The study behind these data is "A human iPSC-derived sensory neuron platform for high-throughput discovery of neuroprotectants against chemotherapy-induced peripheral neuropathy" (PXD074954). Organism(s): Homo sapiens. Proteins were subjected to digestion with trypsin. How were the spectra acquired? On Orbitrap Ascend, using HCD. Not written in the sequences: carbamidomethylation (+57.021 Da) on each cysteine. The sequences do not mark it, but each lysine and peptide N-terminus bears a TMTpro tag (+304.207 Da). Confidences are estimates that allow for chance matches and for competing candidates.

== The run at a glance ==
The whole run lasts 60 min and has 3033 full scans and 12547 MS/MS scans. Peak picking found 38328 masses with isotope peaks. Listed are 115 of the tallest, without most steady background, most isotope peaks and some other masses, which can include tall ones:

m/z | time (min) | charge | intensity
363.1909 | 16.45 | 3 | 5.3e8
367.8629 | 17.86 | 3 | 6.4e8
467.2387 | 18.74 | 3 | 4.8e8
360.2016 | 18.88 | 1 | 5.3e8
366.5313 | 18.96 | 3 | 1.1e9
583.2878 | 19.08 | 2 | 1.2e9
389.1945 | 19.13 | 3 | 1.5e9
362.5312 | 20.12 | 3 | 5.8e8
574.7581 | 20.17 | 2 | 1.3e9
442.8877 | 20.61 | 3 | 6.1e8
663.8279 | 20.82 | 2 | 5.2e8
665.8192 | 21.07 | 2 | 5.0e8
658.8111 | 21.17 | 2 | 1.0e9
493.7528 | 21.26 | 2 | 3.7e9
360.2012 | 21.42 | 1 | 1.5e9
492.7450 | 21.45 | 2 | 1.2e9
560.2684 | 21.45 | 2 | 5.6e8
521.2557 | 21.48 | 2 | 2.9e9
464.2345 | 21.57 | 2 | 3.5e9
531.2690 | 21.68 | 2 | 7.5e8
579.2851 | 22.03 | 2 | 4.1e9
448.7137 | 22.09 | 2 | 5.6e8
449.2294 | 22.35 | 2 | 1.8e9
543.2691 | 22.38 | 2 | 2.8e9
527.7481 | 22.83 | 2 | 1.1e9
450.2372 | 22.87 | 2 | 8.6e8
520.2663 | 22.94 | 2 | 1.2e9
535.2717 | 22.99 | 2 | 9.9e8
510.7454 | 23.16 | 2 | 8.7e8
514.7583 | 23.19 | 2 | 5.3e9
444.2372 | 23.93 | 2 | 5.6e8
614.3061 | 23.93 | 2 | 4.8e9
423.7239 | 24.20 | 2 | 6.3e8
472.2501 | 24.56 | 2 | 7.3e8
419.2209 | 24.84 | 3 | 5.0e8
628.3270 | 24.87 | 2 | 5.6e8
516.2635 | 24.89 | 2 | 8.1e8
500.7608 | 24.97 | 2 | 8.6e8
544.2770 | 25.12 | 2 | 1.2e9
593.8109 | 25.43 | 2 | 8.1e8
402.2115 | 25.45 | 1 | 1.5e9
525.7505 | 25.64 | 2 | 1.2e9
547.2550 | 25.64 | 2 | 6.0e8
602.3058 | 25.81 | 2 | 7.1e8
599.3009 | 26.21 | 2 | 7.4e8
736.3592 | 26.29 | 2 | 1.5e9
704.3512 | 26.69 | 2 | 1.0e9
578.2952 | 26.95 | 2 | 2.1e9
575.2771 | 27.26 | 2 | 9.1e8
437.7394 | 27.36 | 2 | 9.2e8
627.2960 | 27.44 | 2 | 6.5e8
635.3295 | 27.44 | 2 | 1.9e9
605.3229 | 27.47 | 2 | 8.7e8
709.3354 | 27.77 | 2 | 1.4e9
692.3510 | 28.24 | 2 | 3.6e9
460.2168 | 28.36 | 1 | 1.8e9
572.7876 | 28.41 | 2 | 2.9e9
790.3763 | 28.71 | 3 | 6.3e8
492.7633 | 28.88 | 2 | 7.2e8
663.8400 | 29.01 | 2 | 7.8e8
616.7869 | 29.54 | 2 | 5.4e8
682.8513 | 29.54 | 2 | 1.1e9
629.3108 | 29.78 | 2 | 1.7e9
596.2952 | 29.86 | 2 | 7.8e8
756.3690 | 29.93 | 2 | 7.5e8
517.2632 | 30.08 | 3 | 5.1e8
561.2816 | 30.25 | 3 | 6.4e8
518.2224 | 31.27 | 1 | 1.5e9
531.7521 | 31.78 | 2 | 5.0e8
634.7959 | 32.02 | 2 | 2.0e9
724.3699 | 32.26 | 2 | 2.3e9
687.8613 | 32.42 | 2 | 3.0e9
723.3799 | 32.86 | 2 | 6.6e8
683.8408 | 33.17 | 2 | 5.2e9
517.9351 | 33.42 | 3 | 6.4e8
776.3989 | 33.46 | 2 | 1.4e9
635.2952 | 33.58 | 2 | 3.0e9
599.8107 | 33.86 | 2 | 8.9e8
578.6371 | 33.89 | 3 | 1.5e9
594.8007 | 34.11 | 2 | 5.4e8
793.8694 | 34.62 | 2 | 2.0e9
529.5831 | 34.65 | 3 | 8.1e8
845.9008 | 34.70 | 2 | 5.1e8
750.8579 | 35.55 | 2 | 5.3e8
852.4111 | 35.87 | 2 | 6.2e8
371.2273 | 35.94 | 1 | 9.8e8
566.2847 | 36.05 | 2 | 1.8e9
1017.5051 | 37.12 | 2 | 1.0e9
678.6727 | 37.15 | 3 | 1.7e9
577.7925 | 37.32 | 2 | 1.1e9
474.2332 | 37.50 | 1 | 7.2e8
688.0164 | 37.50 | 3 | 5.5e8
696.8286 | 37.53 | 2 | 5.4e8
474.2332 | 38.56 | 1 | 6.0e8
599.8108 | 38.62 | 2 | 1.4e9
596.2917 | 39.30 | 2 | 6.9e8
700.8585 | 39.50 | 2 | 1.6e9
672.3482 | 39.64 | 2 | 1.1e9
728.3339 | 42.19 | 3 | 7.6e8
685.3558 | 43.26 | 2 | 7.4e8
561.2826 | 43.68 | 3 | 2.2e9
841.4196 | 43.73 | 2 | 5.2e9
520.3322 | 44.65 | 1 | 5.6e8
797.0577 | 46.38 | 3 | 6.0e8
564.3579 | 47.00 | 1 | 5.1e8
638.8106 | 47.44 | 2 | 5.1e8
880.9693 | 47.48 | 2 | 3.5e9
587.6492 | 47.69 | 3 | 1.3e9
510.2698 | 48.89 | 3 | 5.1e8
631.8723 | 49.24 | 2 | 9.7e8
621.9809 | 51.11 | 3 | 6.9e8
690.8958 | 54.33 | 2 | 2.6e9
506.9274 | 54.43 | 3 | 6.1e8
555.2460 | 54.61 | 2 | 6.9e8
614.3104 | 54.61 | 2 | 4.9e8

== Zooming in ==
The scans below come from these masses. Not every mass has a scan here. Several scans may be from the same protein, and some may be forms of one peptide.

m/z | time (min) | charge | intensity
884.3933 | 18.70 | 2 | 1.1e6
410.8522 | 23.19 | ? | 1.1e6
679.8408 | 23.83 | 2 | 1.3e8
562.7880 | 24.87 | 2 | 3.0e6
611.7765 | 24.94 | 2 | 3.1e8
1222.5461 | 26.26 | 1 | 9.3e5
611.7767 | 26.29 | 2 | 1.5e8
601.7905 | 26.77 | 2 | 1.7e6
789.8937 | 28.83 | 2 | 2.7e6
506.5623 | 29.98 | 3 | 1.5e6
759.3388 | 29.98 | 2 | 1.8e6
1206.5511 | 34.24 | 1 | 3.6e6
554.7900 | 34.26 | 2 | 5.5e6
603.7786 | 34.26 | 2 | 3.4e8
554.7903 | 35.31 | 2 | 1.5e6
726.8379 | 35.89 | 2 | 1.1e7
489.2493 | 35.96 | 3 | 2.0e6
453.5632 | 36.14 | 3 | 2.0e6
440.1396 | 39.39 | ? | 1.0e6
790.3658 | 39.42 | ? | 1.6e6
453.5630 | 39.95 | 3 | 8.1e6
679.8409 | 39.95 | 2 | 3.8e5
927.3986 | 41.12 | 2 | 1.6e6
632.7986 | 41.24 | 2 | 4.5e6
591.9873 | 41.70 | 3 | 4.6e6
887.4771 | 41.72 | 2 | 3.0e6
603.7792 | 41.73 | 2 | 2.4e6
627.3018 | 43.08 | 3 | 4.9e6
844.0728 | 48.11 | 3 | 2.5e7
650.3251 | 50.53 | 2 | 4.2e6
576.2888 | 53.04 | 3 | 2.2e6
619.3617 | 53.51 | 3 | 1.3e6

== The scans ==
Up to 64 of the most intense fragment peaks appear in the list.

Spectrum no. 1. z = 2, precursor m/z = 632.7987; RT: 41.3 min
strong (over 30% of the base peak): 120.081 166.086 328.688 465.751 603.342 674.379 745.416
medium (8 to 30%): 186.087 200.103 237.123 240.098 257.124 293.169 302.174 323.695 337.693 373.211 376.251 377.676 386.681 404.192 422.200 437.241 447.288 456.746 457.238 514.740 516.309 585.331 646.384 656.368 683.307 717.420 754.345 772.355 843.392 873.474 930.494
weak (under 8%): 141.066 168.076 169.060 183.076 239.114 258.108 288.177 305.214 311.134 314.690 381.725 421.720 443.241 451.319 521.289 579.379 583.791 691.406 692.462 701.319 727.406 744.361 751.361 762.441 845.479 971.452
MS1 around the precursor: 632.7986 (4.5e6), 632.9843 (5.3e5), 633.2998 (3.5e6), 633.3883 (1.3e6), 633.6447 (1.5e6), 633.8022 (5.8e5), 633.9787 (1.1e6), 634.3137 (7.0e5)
Assignments: y1 +F (166.086), y2 +A (237.123), y4 +QG (422.200), b1 +A (376.251), b2 +A (447.288), b4 +S(ph)S (701.319), b5 +A (772.355), b6 +A (843.392), b7 +Q (971.452), y4-H2O (404.192), b3-H3PO4 (516.309), b4-H3PO4 (603.342), b4-H2O (683.307), b5-H3PO4 (674.379), b5-H2O (754.345), b6-H3PO4 (745.416), b7-H3PO4 (873.474), b8-H3PO4 (930.494), a5 (744.361), QG internal (186.087), AQ internal (200.103), AQG internal (257.124), imm(F) (120.081), intact tag (305.214)
What it could be:
1) AAS(ph)SAAQGAF: 0.99
Source protein: Secretory carrier-associated membrane protein 2 (SCAMP2, O15127)

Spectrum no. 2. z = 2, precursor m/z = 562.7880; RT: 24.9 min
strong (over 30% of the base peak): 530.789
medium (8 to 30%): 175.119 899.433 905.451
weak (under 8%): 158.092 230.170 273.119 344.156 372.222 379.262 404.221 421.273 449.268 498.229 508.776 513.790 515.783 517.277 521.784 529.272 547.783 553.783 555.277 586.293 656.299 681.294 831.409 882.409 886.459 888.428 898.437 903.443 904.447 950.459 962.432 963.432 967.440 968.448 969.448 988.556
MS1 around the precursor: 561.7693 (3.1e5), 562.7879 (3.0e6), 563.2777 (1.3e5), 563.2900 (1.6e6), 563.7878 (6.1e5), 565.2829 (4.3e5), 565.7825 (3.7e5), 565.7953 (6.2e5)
Assignments: y1 +R (175.119), y5 (529.272), b2 +GS (449.268), b7 (950.459), y1-NH3 (158.092), y2-NH3 (273.119), b7-CH4SO (886.459), a2 (421.273), prec-CH4SO++ (530.789), prec-H2O++ (553.783)
What it could be:
1) GSM(ox)GS(-h2o)LDR: 0.35
Source protein: Splicing regulator ARVCF (ARVCF, O00192), if the peptide is right

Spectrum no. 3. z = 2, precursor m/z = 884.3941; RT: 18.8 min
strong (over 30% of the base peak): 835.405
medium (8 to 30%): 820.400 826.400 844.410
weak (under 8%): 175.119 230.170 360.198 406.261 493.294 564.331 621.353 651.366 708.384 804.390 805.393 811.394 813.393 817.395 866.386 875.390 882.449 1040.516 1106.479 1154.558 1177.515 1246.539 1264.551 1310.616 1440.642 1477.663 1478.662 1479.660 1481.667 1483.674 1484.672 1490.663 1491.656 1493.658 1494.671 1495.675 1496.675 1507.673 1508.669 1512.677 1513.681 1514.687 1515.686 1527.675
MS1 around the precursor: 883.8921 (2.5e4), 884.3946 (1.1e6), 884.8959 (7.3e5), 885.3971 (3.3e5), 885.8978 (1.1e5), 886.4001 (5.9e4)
Assignments: y1 +R (175.119), y3 +GQ (360.198), b1 +T (406.261), b2 +S (493.294), b3 +A (564.331), b4 +G (621.353), b5 +S (708.384), b7 +SS (882.449), b9 +GT (1040.516), b10 +N (1154.558), y12-H3PO4 (1106.479), y13-H3PO4 (1177.515), y14-H3PO4 (1264.551), b12-H3PO4 (1310.616), prec-H3PO4++ (835.405), prec-H2O++ (875.390)
What it could be:
1) TSAGSSSGTNSS(ph)GQR: 0.65
2) TSAGSSSGTNS(ph)SGQR: 0.35
Source protein: AF4/FMR2 family member 4 (AFF4, Q9UHB7)

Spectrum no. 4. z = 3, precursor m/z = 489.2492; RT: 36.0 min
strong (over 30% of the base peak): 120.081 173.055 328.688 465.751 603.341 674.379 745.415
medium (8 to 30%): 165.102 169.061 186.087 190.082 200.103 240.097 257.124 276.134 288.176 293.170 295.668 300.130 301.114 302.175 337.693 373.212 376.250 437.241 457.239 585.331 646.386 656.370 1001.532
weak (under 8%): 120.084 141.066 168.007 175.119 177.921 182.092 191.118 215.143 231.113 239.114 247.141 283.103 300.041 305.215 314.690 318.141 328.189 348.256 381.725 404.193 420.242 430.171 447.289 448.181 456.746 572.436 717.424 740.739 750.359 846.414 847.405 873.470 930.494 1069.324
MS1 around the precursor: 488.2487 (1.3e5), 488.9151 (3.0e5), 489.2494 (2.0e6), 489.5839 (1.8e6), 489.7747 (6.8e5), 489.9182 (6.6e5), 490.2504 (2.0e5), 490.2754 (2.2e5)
Assignments: y2 +GN (190.082), y3 +Q (318.141), b1 +A (376.250), b2 +A (447.289), b4 +S(-h2o)S (603.341), b5 +A (674.379), b6 +A (745.415), b7 +Q (873.470), b8 +G (930.494), b9 +A (1001.532), y2-NH3 (173.055), y3-H2O (300.130), y3-NH3 (301.114), y4-NH3 (448.181), b4-H2O (585.331), b5-H2O (656.370), a1 (348.256), a5 (646.386), a6 (717.424), AS(-h2o) internal (141.066), QG internal (186.087), AQ internal (200.103), AQG internal (257.124), FQ internal (276.134), QGAF internal (404.193), imm(F) (120.081), intact tag (305.215)
What it could be:
1) AAS(-h2o)SAAQGAFQGN: 0.45
2) AASS(-h2o)AAQGAFQGN: 0.45
Source protein: Secretory carrier-associated membrane protein 2 (SCAMP2, O15127)

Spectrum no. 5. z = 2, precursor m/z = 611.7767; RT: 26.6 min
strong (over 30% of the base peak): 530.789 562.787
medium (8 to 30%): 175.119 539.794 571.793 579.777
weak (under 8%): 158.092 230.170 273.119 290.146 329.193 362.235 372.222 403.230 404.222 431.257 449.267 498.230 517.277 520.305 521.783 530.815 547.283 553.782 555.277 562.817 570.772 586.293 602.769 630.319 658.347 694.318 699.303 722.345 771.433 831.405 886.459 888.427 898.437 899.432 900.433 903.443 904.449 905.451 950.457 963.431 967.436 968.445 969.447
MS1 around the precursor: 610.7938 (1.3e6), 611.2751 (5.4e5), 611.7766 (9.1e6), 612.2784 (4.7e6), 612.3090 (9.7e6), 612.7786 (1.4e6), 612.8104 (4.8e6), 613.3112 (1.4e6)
Assignments: y1 +R (175.119), y2 +D (290.146), y3 +L (403.230), y5 +GS (547.283), y6 +M(ox) (694.318), b1 +G (362.235), y1-NH3 (158.092), y2-NH3 (273.119), y6-CH4SO (630.319), b2-H3PO4 (431.257), b5-H3PO4 (722.345), b7-H3PO4 (950.457), prec-H3PO4++ (562.787), prec-CH4SO++ (579.777), prec-H2O++ (602.769)
What it could be:
1) GS(ph)M(ox)GSLDR: 0.95
Source protein: Splicing regulator ARVCF (ARVCF, O00192)

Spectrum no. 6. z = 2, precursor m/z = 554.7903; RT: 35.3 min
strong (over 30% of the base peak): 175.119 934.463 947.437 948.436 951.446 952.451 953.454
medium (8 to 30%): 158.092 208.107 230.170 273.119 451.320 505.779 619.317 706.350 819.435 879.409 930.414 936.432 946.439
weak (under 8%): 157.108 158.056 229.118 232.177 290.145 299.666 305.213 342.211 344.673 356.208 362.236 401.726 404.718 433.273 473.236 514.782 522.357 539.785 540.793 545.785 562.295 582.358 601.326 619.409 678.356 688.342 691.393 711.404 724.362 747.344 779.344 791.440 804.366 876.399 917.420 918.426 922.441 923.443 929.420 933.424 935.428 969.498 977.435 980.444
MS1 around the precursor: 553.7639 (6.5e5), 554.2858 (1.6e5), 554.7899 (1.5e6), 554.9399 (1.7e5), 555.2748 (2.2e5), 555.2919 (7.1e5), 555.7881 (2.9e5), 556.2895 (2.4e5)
Compared with scan 5, this peptide measures about 113.97 Da lighter. Recurring here: that scan's b1, y1 and y2.
Assignments: y1 +R (175.119), y2 +D (290.145), y7 (747.344), b1 +G (362.236), b3 +S(-h2o)M (562.295), b4 +G (619.317), b5 +S (706.350), b6 +L (819.435), b7 +D (934.463), y1-H2O (157.108), y1-NH3 (158.092), y2-NH3 (273.119), y4-NH3 (473.236), b5-H2O (688.342), a5 (678.356), a6 (791.440), prec-H2O++ (545.785), intact tag (305.213)
What it could be:
1) GS(-h2o)MGSLDR: 0.85
Source protein: Splicing regulator ARVCF (ARVCF, O00192)

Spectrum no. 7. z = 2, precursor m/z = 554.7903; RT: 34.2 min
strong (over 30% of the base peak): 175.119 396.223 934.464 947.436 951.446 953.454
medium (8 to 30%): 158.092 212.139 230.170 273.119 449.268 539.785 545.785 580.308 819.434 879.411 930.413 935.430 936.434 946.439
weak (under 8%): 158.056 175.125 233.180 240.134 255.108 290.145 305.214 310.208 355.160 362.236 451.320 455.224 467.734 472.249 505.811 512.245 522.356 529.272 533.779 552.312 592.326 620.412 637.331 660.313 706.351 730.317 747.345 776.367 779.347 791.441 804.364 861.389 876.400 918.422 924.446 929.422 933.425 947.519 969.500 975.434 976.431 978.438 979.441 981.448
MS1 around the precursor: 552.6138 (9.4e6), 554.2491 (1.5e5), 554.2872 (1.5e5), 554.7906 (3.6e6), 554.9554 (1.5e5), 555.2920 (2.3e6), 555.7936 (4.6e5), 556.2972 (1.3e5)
The same precursor as scan 6. A modification may sit on another residue here, which would move the fragments between the two sites. Recurring here: scan 6's b1, b5, b6, b7, y1, y2 and y7.
Assignments: y1 +R (175.119), y2 +D (290.145), y4 +S(-h2o)L (472.249), y5 +G (529.272), y6 +M (660.313), y7 +S (747.345), b1 +G (362.236), b2 +S (449.268), b3 +M (580.308), b4 +G (637.331), b5 +S(-h2o) (706.351), b6 +L (819.434), b7 +D (934.464), y1-NH3 (158.092), y2-NH3 (273.119), y4-NH3 (455.224), y5-NH3 (512.245), y7-NH3 (730.317), a3 (552.312), a6 (791.441), prec-H2O++ (545.785), GS(-h2o)L internal (240.134), GS(-h2o)LD internal (355.160), intact tag (305.214)
What it could be:
1) GSMGS(-h2o)LDR: 0.90
Source protein: Splicing regulator ARVCF (ARVCF, O00192)

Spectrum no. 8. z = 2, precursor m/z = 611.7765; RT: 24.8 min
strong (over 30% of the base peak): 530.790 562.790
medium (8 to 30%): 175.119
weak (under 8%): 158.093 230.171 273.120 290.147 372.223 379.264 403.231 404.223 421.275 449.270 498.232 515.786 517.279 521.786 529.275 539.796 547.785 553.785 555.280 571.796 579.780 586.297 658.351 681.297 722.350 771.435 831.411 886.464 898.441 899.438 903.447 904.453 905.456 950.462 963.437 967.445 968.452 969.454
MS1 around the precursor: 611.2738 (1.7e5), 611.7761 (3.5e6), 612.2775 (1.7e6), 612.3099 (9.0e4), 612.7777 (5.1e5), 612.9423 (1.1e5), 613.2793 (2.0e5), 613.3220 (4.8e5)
Same precursor as scan 5, but 2 min earlier. A modification may sit on another residue here, which would move the fragments between the two sites. The peaks in common include that scan's y1, y2 and y3.
Assignments: y1 +R (175.119), y2 +D (290.147), y3 +L (403.231), b2 +GS (449.270), y1-NH3 (158.093), y2-NH3 (273.120), y5-H3PO4 (529.275), b5-H3PO4 (722.350), b7-H3PO4 (950.462), a2 (421.275), prec-H3PO4++ (562.790), prec-CH4SO++ (579.780)
What it could be:
1) GSM(ox)GS(ph)LDR: 0.98
Source protein: Splicing regulator ARVCF (ARVCF, O00192)

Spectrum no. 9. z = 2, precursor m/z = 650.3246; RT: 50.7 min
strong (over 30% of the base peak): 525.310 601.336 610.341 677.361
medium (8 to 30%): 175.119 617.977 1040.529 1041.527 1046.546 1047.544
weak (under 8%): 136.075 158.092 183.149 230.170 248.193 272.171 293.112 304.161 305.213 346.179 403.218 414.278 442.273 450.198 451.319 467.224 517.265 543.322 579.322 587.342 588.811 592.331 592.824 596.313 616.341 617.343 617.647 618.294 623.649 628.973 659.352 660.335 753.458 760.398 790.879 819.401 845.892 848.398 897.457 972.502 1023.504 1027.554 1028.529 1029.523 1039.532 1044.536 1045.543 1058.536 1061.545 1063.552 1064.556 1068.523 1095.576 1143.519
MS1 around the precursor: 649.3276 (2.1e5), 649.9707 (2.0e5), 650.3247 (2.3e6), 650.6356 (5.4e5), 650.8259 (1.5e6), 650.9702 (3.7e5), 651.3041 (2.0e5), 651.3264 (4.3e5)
Assignments: y1 +R (175.119), y2 +E (304.161), y3 +Y (467.224), y5 +PL (677.361), b1 +H (442.273), y1-NH3 (158.092), y3-NH3 (450.198), y5-H2O (659.352), y5-NH3 (660.335), y6-H3PO4 (760.398), b2-H3PO4 (525.310), b6-H3PO4 (1027.554), a1 (414.278), prec-H3PO4++ (601.336), YE internal (293.112), imm(Y) (136.075), intact tag (305.213)
What it could be:
1) HT(ph)PLYER: 0.99
Source protein: Constitutive coactivator of PPAR-gamma-like protein 1 (FAM120A, Q9NZB2) (or a close relative)

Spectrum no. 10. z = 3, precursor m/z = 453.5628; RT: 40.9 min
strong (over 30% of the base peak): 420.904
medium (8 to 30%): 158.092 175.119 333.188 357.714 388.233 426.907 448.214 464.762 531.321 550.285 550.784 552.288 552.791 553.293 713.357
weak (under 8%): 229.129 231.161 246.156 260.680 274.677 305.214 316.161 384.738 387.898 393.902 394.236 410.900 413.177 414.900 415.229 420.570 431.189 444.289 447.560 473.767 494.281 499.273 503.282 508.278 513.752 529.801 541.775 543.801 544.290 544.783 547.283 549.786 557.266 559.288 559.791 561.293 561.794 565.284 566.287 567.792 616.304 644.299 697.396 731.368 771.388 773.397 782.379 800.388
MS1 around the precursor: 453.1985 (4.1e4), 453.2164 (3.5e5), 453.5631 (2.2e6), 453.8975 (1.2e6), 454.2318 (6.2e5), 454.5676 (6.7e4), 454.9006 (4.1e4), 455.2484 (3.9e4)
Assignments: y1 +R (175.119), y2 +A (246.156), y3 +S (333.188), y4 +D (448.214), y5 +V (547.283), b1++ +R (231.161), b2++ +S (274.677), b6++ (513.752), b7++ +S (557.266), y1-NH3 (158.092), y2-NH3 (229.129), y3-NH3 (316.161), y4-NH3 (431.189), y6-H3PO4 (616.304), y7-H3PO4 (713.357), y8-H3PO4 (800.388), b2-NH3 (531.321), b4-H3PO4++ (357.714), b6-H3PO4++ (464.762), b7-H3PO4++ (508.278), b8-H3PO4++ (543.801), prec-H3PO4+++ (420.904), prec-H2O+++ (447.560), intact tag (305.214)
What it could be:
1) RSPS(ph)VDSAR: 0.95
2) RS(ph)PSVDSAR: 0.05
Source protein: Splicing regulator ARVCF (ARVCF, O00192)

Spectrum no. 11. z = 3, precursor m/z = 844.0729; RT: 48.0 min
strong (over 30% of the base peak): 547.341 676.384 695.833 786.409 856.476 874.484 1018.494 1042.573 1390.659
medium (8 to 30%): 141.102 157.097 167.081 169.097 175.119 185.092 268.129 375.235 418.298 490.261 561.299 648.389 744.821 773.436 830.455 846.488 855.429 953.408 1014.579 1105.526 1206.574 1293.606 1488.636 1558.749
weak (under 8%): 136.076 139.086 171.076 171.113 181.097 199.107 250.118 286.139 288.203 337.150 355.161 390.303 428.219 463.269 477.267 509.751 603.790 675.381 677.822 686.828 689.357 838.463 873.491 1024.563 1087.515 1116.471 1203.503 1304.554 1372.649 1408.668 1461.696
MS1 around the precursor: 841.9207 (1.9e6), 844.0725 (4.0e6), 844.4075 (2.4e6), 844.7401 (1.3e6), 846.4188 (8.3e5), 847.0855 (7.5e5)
Assignments: y1 +R (175.119), y2 +L (288.203), y3 +S (375.235), y4 +D (490.261), y5 +A (561.299), y6 +Q (689.357), y7 +P (786.409), y8 +S(ph) (953.408), y9 +Y (1116.471), y10 +S (1203.503), y11 +T (1304.554), y13 +PS (1488.636), y13++ (744.821), b1 +L (418.298), b2 +E (547.341), b3 +E (676.384), b4 +P (773.436), b5 +T (874.484), b7 +PA (1042.573), y8-H3PO4 (855.429), y8-H3PO4++ (428.219), y9-H3PO4 (1018.494), y9-H3PO4++ (509.751), y10-H3PO4 (1105.526), y11-H3PO4 (1206.574), y11-H3PO4++ (603.790), y12-H3PO4 (1293.606), y13-H3PO4 (1390.659), y13-H3PO4++ (695.833), y14-H3PO4 (1461.696), y15-H3PO4 (1558.749), b5-H2O (856.476), b7-H2O (1024.563), a1 (390.303), a3 (648.389), a5 (846.488), a7 (1014.579), PA-CO internal (141.102), PS-CO internal (157.097), PS-H2O internal (167.081), PA internal (169.097), PT-CO internal (171.113), PT-H2O internal (181.097), PS internal (185.092), PT internal (199.107), PST-H2O internal (268.129), PST internal (286.139), imm(Y) (136.076)
What it could be:
1) LEEPTPAPSTSYS(ph)PQADSLR: 0.99
Source protein: Tight junction protein 1 (TJP1, Q07157)

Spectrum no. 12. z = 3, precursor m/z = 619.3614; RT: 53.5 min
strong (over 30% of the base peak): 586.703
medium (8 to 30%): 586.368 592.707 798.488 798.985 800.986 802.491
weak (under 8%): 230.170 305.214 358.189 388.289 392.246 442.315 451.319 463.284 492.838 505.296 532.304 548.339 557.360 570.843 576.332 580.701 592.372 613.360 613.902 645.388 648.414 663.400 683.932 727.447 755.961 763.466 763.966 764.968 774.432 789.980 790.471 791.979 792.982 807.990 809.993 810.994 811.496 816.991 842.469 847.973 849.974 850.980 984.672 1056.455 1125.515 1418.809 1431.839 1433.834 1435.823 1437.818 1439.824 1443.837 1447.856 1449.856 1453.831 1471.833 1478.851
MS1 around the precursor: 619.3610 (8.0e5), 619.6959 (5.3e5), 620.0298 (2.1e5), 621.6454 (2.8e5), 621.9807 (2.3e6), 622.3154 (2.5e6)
Assignments: y1 +K (451.319), y2++ +K (442.315), y3 +T (984.672), y3++ (492.838), y4++ +E (557.360), y5++ +L (613.902), b1 +S (392.246), b2 +A (463.284), y6-H3PO4++ (648.414), y7-H3PO4++ (683.932), b3-H3PO4 (532.304), b4-H3PO4 (645.388), b5-H3PO4 (774.432), prec-H3PO4+++ (586.703), prec-H2O+++ (613.360), ETK internal (663.400), intact tag (305.214)
What it could be:
1) SAS(ph)LETKK: 0.99
Source protein: Tight junction protein 1 (TJP1, Q07157)

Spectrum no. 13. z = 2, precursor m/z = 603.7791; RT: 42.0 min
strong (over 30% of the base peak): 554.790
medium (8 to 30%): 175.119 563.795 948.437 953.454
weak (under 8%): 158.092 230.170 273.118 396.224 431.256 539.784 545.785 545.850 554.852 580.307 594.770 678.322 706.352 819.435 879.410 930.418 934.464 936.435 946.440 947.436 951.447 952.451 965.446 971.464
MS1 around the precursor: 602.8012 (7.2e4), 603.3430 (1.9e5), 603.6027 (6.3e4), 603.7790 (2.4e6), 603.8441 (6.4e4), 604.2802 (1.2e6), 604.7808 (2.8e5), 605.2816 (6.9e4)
Assignments: y1 +R (175.119), y6 (678.322), y1-NH3 (158.092), y2-NH3 (273.118), b2-H3PO4 (431.256), b5-H3PO4 (706.352), b6-H3PO4 (819.435), b7-H3PO4 (934.464), prec-H3PO4++ (554.790), prec-H2O++ (594.770)
What it could be:
1) GS(ph)MGSLDR: 0.65
2) GSMGS(ph)LDR: 0.35
Source protein: Splicing regulator ARVCF (ARVCF, O00192)

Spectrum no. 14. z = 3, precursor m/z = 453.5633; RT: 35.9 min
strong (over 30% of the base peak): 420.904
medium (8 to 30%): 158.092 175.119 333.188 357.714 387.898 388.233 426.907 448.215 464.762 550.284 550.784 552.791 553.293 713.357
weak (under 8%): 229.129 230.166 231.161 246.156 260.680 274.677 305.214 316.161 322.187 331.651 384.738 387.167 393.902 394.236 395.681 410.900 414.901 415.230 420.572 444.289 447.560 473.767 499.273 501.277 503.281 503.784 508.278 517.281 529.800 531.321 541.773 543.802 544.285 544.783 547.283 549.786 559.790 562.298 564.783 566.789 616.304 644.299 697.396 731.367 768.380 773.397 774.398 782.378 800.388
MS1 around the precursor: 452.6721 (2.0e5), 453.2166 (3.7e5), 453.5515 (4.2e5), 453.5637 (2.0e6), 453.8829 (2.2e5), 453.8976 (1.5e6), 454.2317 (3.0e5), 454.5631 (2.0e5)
Same precursor as scan 10, but 5 min earlier. The peaks in common include that scan's b1++, b2++, y1, y2, y3, y4 and y5.
Assignments: y1 +R (175.119), y2 +A (246.156), y3 +S (333.188), y4 +D (448.215), y5 +V (547.283), b1++ +R (231.161), b2++ +S (274.677), y1-NH3 (158.092), y2-NH3 (229.129), y3-NH3 (316.161), y6-H3PO4 (616.304), y7-H3PO4 (713.357), y8-H3PO4 (800.388), b2-NH3 (531.321), b4-H3PO4++ (357.714), b6-H3PO4++ (464.762), b7-H3PO4++ (508.278), b8-H3PO4++ (543.802), prec-H3PO4+++ (420.904), prec-H2O+++ (447.560), intact tag (305.214)
What it could be:
1) RSPS(ph)VDSAR: 0.95
Source protein: Splicing regulator ARVCF (ARVCF, O00192)

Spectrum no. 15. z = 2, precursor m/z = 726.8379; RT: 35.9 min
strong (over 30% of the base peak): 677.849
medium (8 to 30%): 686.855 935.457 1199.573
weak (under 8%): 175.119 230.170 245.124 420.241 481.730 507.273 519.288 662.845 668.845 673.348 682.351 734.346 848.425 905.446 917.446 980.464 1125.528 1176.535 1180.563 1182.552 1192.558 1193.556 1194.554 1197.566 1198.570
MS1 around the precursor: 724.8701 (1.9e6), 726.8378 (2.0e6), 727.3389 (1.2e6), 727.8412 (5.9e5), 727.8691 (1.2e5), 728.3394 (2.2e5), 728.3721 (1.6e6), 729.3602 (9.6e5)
Assignments: y1 +R (175.119), y5 (519.288), y6 +Y (682.351), b1 +D (420.241), b2 +S (507.273), y2-NH3 (245.124), y8-H3PO4 (848.425), y9-H3PO4 (935.457), b4-H3PO4 (673.348), b7-H3PO4 (980.464), prec-H3PO4++ (677.849)
What it could be:
1) DSPS(ph)YGSLSR: 0.95
Source protein: Splicing regulator ARVCF (ARVCF, O00192)

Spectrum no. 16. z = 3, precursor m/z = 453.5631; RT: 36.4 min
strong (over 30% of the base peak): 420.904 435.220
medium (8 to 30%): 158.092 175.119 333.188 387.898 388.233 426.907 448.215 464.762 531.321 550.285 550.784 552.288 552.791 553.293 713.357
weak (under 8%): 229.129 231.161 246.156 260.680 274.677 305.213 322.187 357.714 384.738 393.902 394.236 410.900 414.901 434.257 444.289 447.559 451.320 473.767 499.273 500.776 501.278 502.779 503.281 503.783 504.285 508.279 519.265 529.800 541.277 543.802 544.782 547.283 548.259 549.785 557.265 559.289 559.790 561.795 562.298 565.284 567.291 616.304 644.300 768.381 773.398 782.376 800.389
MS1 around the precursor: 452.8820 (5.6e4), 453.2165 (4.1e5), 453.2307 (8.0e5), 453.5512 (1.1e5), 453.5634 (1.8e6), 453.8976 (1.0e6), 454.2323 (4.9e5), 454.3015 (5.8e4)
The same precursor as scan 14 and at about the same time. Shared peaks include scan 14's b1++, b2++, y1, y2, y3, y4 and y5.
Assignments: y1 +R (175.119), y2 +A (246.156), y3 +S (333.188), y4 +D (448.215), y5 +V (547.283), b1++ +R (231.161), b2++ +S (274.677), b7++ (557.265), y1-NH3 (158.092), y2-NH3 (229.129), y6-H3PO4 (616.304), y7-H3PO4 (713.357), y8-H3PO4 (800.389), b2-NH3 (531.321), b4-H3PO4++ (357.714), b6-H3PO4++ (464.762), b7-H3PO4++ (508.279), b7-H2O++ (548.259), b8-H3PO4++ (543.802), prec-H3PO4+++ (420.904), prec-H2O+++ (447.559), intact tag (305.213)
What it could be:
1) RSPS(ph)VDSAR: 0.99
Source protein: Splicing regulator ARVCF (ARVCF, O00192)

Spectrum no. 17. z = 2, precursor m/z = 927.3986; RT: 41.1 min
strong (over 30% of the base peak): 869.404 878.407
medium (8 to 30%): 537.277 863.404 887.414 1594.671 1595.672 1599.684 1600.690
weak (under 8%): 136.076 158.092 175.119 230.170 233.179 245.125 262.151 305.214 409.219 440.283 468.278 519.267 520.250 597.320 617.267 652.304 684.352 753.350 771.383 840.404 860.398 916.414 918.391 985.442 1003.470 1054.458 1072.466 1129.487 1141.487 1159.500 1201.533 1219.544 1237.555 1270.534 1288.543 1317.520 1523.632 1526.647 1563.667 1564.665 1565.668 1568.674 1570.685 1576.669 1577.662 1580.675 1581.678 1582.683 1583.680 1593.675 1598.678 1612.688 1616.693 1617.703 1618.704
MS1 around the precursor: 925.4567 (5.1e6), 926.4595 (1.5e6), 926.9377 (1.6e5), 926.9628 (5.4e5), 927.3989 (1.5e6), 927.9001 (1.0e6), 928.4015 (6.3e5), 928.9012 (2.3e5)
Assignments: y1 +R (175.119), y2 +S (262.151), y3 +F (409.219), y4 +Q (537.277), y5 +D (652.304), y6 +T (753.350), y7 +Y (916.414), b1 +Y (468.278), b2 +E (597.320), b3 +S (684.352), b4 +S (771.383), b8 (1317.520), y1-NH3 (158.092), y2-NH3 (245.125), y4-H2O (519.267), y4-NH3 (520.250), y8-H3PO4 (985.442), y9-H3PO4 (1072.466), y10-H3PO4 (1159.500), y11-H3PO4 (1288.543), b5-H3PO4 (840.404), b6-H3PO4 (1003.470), b8-H3PO4 (1219.544), a1 (440.283), prec-H3PO4++ (878.407), prec-H2O++ (918.391), imm(Y) (136.076), intact tag (305.214)
What it could be:
1) YESSS(ph)YTDQFSR: 0.98
Source protein: Tight junction protein 1 (TJP1, Q07157)

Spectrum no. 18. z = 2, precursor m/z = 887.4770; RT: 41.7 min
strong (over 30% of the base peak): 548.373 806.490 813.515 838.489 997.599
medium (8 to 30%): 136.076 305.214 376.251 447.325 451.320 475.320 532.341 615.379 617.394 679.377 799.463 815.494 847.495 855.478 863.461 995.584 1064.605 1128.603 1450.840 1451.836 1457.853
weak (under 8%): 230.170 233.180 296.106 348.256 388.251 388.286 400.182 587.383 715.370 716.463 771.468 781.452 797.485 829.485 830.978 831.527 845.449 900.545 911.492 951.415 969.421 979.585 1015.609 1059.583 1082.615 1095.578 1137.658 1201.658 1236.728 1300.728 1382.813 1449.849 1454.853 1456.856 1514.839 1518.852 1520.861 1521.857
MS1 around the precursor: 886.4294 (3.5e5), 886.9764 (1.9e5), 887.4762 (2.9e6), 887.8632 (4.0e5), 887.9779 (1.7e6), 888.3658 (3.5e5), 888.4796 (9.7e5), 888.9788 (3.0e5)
Assignments: y1 +K (451.320), y2 +P (548.373), y3 +S(ph) (715.370), y5 +PV (911.492), y7 +PS (1095.578), b1 +A (376.251), b2 +V (475.320), b3 +G (532.341), b4 +M(ox) (679.377), b6 +PS (863.461), b8 +PV (1059.583), y3-H3PO4 (617.394), y4-H3PO4 (716.463), y5-H3PO4 (813.515), y6-H3PO4 (900.545), y7-H3PO4 (997.599), y9-H3PO4 (1201.658), y10-H3PO4 (1300.728), b4-CH4SO (615.379), b6-CH4SO (799.463), b6-H2O (845.449), b8-CH4SO (995.584), b9-H3PO4 (1128.603), a1 (348.256), a2 (447.325), prec-H3PO4++ (838.489), prec-CH4SO++ (855.478), intact tag (305.214)
What it could be:
1) AVGM(ox)PSPVS(ph)PK: 0.99
Source protein: AF4/FMR2 family member 4 (AFF4, Q9UHB7)

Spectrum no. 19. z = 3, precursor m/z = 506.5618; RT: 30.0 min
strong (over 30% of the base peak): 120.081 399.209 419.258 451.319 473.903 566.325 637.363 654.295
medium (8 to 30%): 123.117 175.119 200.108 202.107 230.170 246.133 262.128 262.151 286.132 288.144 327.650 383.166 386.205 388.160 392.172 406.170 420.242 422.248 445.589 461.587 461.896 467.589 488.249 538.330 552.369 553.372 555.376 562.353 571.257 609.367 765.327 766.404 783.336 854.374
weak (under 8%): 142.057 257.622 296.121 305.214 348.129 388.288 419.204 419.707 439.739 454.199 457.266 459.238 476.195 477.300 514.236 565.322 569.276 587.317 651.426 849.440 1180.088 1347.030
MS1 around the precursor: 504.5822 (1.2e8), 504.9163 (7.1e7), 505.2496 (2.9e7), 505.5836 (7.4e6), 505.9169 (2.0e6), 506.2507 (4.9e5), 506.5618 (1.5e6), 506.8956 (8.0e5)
Assignments: y1 +R (175.119), y2 +S (262.151), y3 +H (399.209), y3++ (200.108), y4 +D (514.236), y4++ (257.622), y5 +G (571.257), y5++ (286.132), b2 +GG (419.258), b3 +F (566.325), b4 +A (637.363), b5 +E (766.404), y6-H3PO4 (654.295), y6-H3PO4++ (327.650), y7-H3PO4 (783.336), y7-H3PO4++ (392.172), y8-H3PO4 (854.374), b6-H3PO4 (849.440), a3 (538.330), a4 (609.367), prec-H3PO4+++ (473.903), imm(F) (120.081), intact tag (305.214)
What it could be:
1) GGFAET(ph)GDHSR: 0.99
Source protein: G patch domain-containing protein 2 (GPATCH2, Q9NW75)

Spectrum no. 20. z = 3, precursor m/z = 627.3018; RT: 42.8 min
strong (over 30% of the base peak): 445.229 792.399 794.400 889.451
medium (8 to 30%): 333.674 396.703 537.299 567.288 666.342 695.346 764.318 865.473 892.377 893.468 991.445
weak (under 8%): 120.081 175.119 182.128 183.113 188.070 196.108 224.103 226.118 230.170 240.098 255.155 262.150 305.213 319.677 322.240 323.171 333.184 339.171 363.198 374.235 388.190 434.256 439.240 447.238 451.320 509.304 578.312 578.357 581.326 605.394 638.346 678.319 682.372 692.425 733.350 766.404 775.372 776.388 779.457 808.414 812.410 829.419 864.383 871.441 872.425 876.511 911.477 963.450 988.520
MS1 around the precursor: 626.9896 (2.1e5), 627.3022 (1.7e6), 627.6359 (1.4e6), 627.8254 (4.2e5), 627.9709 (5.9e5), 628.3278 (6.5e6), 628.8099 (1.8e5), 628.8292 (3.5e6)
Assignments: y1 +R (175.119), y2 +S (262.150), y3 +T (363.198), y5 +GF (567.288), y6 +Q (695.346), y7 +P (792.399), y7++ (396.703), y8 +P (889.451), y8++ (445.229), y9 +V (988.520), b3 +S(ph)YE (764.318), b4 +Q (892.377), b5 +V (991.445), y6-NH3 (678.319), y6-H2O++ (339.171), y7-NH3 (775.372), y7-NH3++ (388.190), y8-H2O (871.441), y8-NH3 (872.425), b2-H3PO4 (537.299), b3-H3PO4 (666.342), b4-H3PO4 (794.400), b5-H3PO4 (893.468), a4 (864.383), a5 (963.450), PQ internal (226.118), PPQ internal (323.171), imm(F) (120.081), intact tag (305.213)
What it could be:
1) S(ph)YEQVPPQGFTSR: 0.99
Source protein: Tight junction protein 1 (TJP1, Q07157)

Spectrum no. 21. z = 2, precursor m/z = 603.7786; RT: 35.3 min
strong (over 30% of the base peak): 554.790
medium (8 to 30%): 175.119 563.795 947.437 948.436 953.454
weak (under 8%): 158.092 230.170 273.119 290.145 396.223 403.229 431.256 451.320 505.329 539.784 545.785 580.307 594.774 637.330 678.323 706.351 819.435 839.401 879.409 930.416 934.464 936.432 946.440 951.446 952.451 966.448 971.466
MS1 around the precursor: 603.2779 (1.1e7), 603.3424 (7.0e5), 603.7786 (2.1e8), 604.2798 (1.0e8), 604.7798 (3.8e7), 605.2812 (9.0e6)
Against scan 8, the neutral mass is about 16.00 Da lighter. Shared peaks include that scan's y1, y2 and y3.
Assignments: y1 +R (175.119), y2 +D (290.145), y3 +L (403.229), b3 +GSM (580.307), b4 +G (637.330), y1-NH3 (158.092), y2-NH3 (273.119), b2-H2O (431.256), b5-H3PO4 (706.351), b6-H3PO4 (819.435), b7-H3PO4 (934.464), prec-H3PO4++ (554.790), prec-H2O++ (594.774)
What it could be:
1) GSMGS(ph)LDR: 0.85
2) GS(ph)MGSLDR: 0.15
Source protein: Splicing regulator ARVCF (ARVCF, O00192)

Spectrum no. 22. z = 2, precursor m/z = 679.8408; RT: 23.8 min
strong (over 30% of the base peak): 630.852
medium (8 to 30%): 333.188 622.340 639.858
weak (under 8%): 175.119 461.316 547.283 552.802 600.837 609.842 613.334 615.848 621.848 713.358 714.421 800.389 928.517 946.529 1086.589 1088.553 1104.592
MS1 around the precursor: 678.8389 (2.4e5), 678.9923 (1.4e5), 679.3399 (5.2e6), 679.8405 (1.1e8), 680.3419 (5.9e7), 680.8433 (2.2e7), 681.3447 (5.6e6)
Same neutral mass as scan 16, at another charge, but 13 min earlier. A modification may sit on another residue here, which would move the fragments between the two sites. Recurring here: that scan's y1, y3 and y5.
Assignments: y1 +R (175.119), y3 +SA (333.188), y5 +VD (547.283), b1 +R (461.316), y7-H2O (713.358), y8-H3PO4 (800.389), b4-H3PO4 (714.421), b6-H3PO4 (928.517), b8-H3PO4 (1086.589), prec-H3PO4++ (630.852)
What it could be:
1) RS(ph)PSVDSAR: 0.65
2) RSPS(ph)VDSAR: 0.30
Source protein: Splicing regulator ARVCF (ARVCF, O00192)

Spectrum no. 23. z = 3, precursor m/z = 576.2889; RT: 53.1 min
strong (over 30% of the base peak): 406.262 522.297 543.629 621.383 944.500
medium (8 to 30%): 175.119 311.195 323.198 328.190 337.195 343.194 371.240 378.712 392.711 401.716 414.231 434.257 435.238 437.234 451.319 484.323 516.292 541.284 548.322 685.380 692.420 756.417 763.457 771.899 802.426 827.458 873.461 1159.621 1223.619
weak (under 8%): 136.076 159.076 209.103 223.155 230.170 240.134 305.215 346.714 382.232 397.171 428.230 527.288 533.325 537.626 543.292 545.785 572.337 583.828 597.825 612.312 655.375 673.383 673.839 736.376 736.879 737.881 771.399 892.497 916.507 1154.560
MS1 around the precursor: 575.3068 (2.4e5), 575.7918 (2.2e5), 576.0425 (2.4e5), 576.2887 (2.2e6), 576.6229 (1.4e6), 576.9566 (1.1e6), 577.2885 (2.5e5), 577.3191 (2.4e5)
Assignments: y1 +R (175.119), y3 +M(ox)L (435.238), y4 +I (548.322), y5 +H (685.380), y5++ (343.194), y6 +A (756.417), y6++ (378.712), y7 +A (827.458), y7++ (414.231), b1 +T (406.262), y3-CH4SO (371.240), y4-CH4SO (484.323), y5-CH4SO (621.383), y5-CH4SO++ (311.195), y6-CH4SO (692.420), y6-CH4SO++ (346.714), y7-CH4SO (763.457), y7-CH4SO++ (382.232), y8-CH4SO (892.497), y11-H3PO4 (1223.619), y11-H3PO4++ (612.312), b3-H3PO4 (572.337), b4-H3PO4 (673.383), b5-H3PO4 (802.426), b6-H3PO4 (873.461), b7-H3PO4 (944.500), b8-H3PO4++ (541.284), b9-H3PO4++ (597.825), prec-H3PO4+++ (543.629), AH internal (209.103), intact tag (305.215)
What it could be:
1) TPS(ph)TEAAHIM(ox)LR: 0.60
2) TPST(ph)EAAHIM(ox)LR: 0.35
Source protein: Tight junction protein 1 (TJP1, Q07157)

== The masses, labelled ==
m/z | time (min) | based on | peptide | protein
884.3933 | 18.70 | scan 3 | TSAGSSSGTNSS(ph)GQR (site uncertain) | AFF4
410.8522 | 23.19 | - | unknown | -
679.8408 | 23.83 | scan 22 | RS(ph)PSVDSAR (site uncertain) | ARVCF
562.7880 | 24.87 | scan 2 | GSM(ox)GS(-h2o)LDR (only a guess) | ARVCF, if the peptide is right
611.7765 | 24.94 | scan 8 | GSM(ox)GS(ph)LDR | ARVCF
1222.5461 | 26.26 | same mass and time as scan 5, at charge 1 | GS(ph)M(ox)GSLDR | ARVCF
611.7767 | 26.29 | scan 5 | GS(ph)M(ox)GSLDR | ARVCF
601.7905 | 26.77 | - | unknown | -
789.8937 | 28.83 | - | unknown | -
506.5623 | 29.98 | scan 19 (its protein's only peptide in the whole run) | GGFAET(ph)GDHSR | GPATCH2 (rests on one peptide)
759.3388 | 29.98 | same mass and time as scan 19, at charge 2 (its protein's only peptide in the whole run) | GGFAET(ph)GDHSR | GPATCH2 (rests on one peptide)
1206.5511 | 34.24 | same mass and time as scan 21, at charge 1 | GSMGS(ph)LDR (site uncertain) | ARVCF
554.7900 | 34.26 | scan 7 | GSMGS(-h2o)LDR | ARVCF
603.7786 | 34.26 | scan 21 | GSMGS(ph)LDR (site uncertain) | ARVCF
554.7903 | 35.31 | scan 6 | GS(-h2o)MGSLDR | ARVCF
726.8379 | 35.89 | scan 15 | DSPS(ph)YGSLSR | ARVCF
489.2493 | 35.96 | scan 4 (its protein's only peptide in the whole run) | AAS(-h2o)SAAQGAFQGN (site uncertain) | SCAMP2 (rests on one peptide)
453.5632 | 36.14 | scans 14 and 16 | RSPS(ph)VDSAR | ARVCF
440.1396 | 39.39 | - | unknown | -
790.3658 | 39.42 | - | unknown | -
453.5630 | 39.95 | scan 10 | RSPS(ph)VDSAR (site uncertain) | ARVCF
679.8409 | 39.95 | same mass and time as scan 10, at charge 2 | RSPS(ph)VDSAR (site uncertain) | ARVCF
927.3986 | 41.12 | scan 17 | YESSS(ph)YTDQFSR | TJP1
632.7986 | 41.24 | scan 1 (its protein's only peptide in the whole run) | AAS(ph)SAAQGAF | SCAMP2 (rests on one peptide)
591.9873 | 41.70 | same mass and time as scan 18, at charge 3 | AVGM(ox)PSPVS(ph)PK | AFF4
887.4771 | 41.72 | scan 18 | AVGM(ox)PSPVS(ph)PK | AFF4
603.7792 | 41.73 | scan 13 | GS(ph)MGSLDR (site uncertain) | ARVCF
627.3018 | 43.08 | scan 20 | S(ph)YEQVPPQGFTSR | TJP1
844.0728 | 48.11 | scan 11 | LEEPTPAPSTSYS(ph)PQADSLR | TJP1
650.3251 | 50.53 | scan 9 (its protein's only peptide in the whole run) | HT(ph)PLYER | FAM120A (or a close relative) (rests on one peptide)
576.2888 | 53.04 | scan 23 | TPS(ph)TEAAHIM(ox)LR (site uncertain) | TJP1
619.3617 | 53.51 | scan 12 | SAS(ph)LETKK | TJP1

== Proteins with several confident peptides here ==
- Scans 1 and 4: 2 peptides of Secretory carrier-associated membrane protein 2 (SCAMP2, O15127). These scans cover residues 317-329 of its 329 residues.
- Scans 3 and 18: 2 peptides of AF4/FMR2 family member 4 (AFF4, Q9UHB7). These scans cover residues 136-150 and 1050-1060 of its 1163 residues.
- Scans 5, 6, 7, 8, 10, 13, 14, 15, 16, 21 and 22: 3 peptides of Splicing regulator ARVCF (ARVCF, O00192). These scans cover residues 197-206, 331-338 and 342-350 of its 962 residues. Scan 2 may belong here too.
- Scans 11, 12, 17, 20 and 23: 5 peptides of Tight junction protein 1 (TJP1, Q07157). These scans cover residues 956-987, 1061-1072, 1198-1210 and 1276-1283 of its 1748 residues.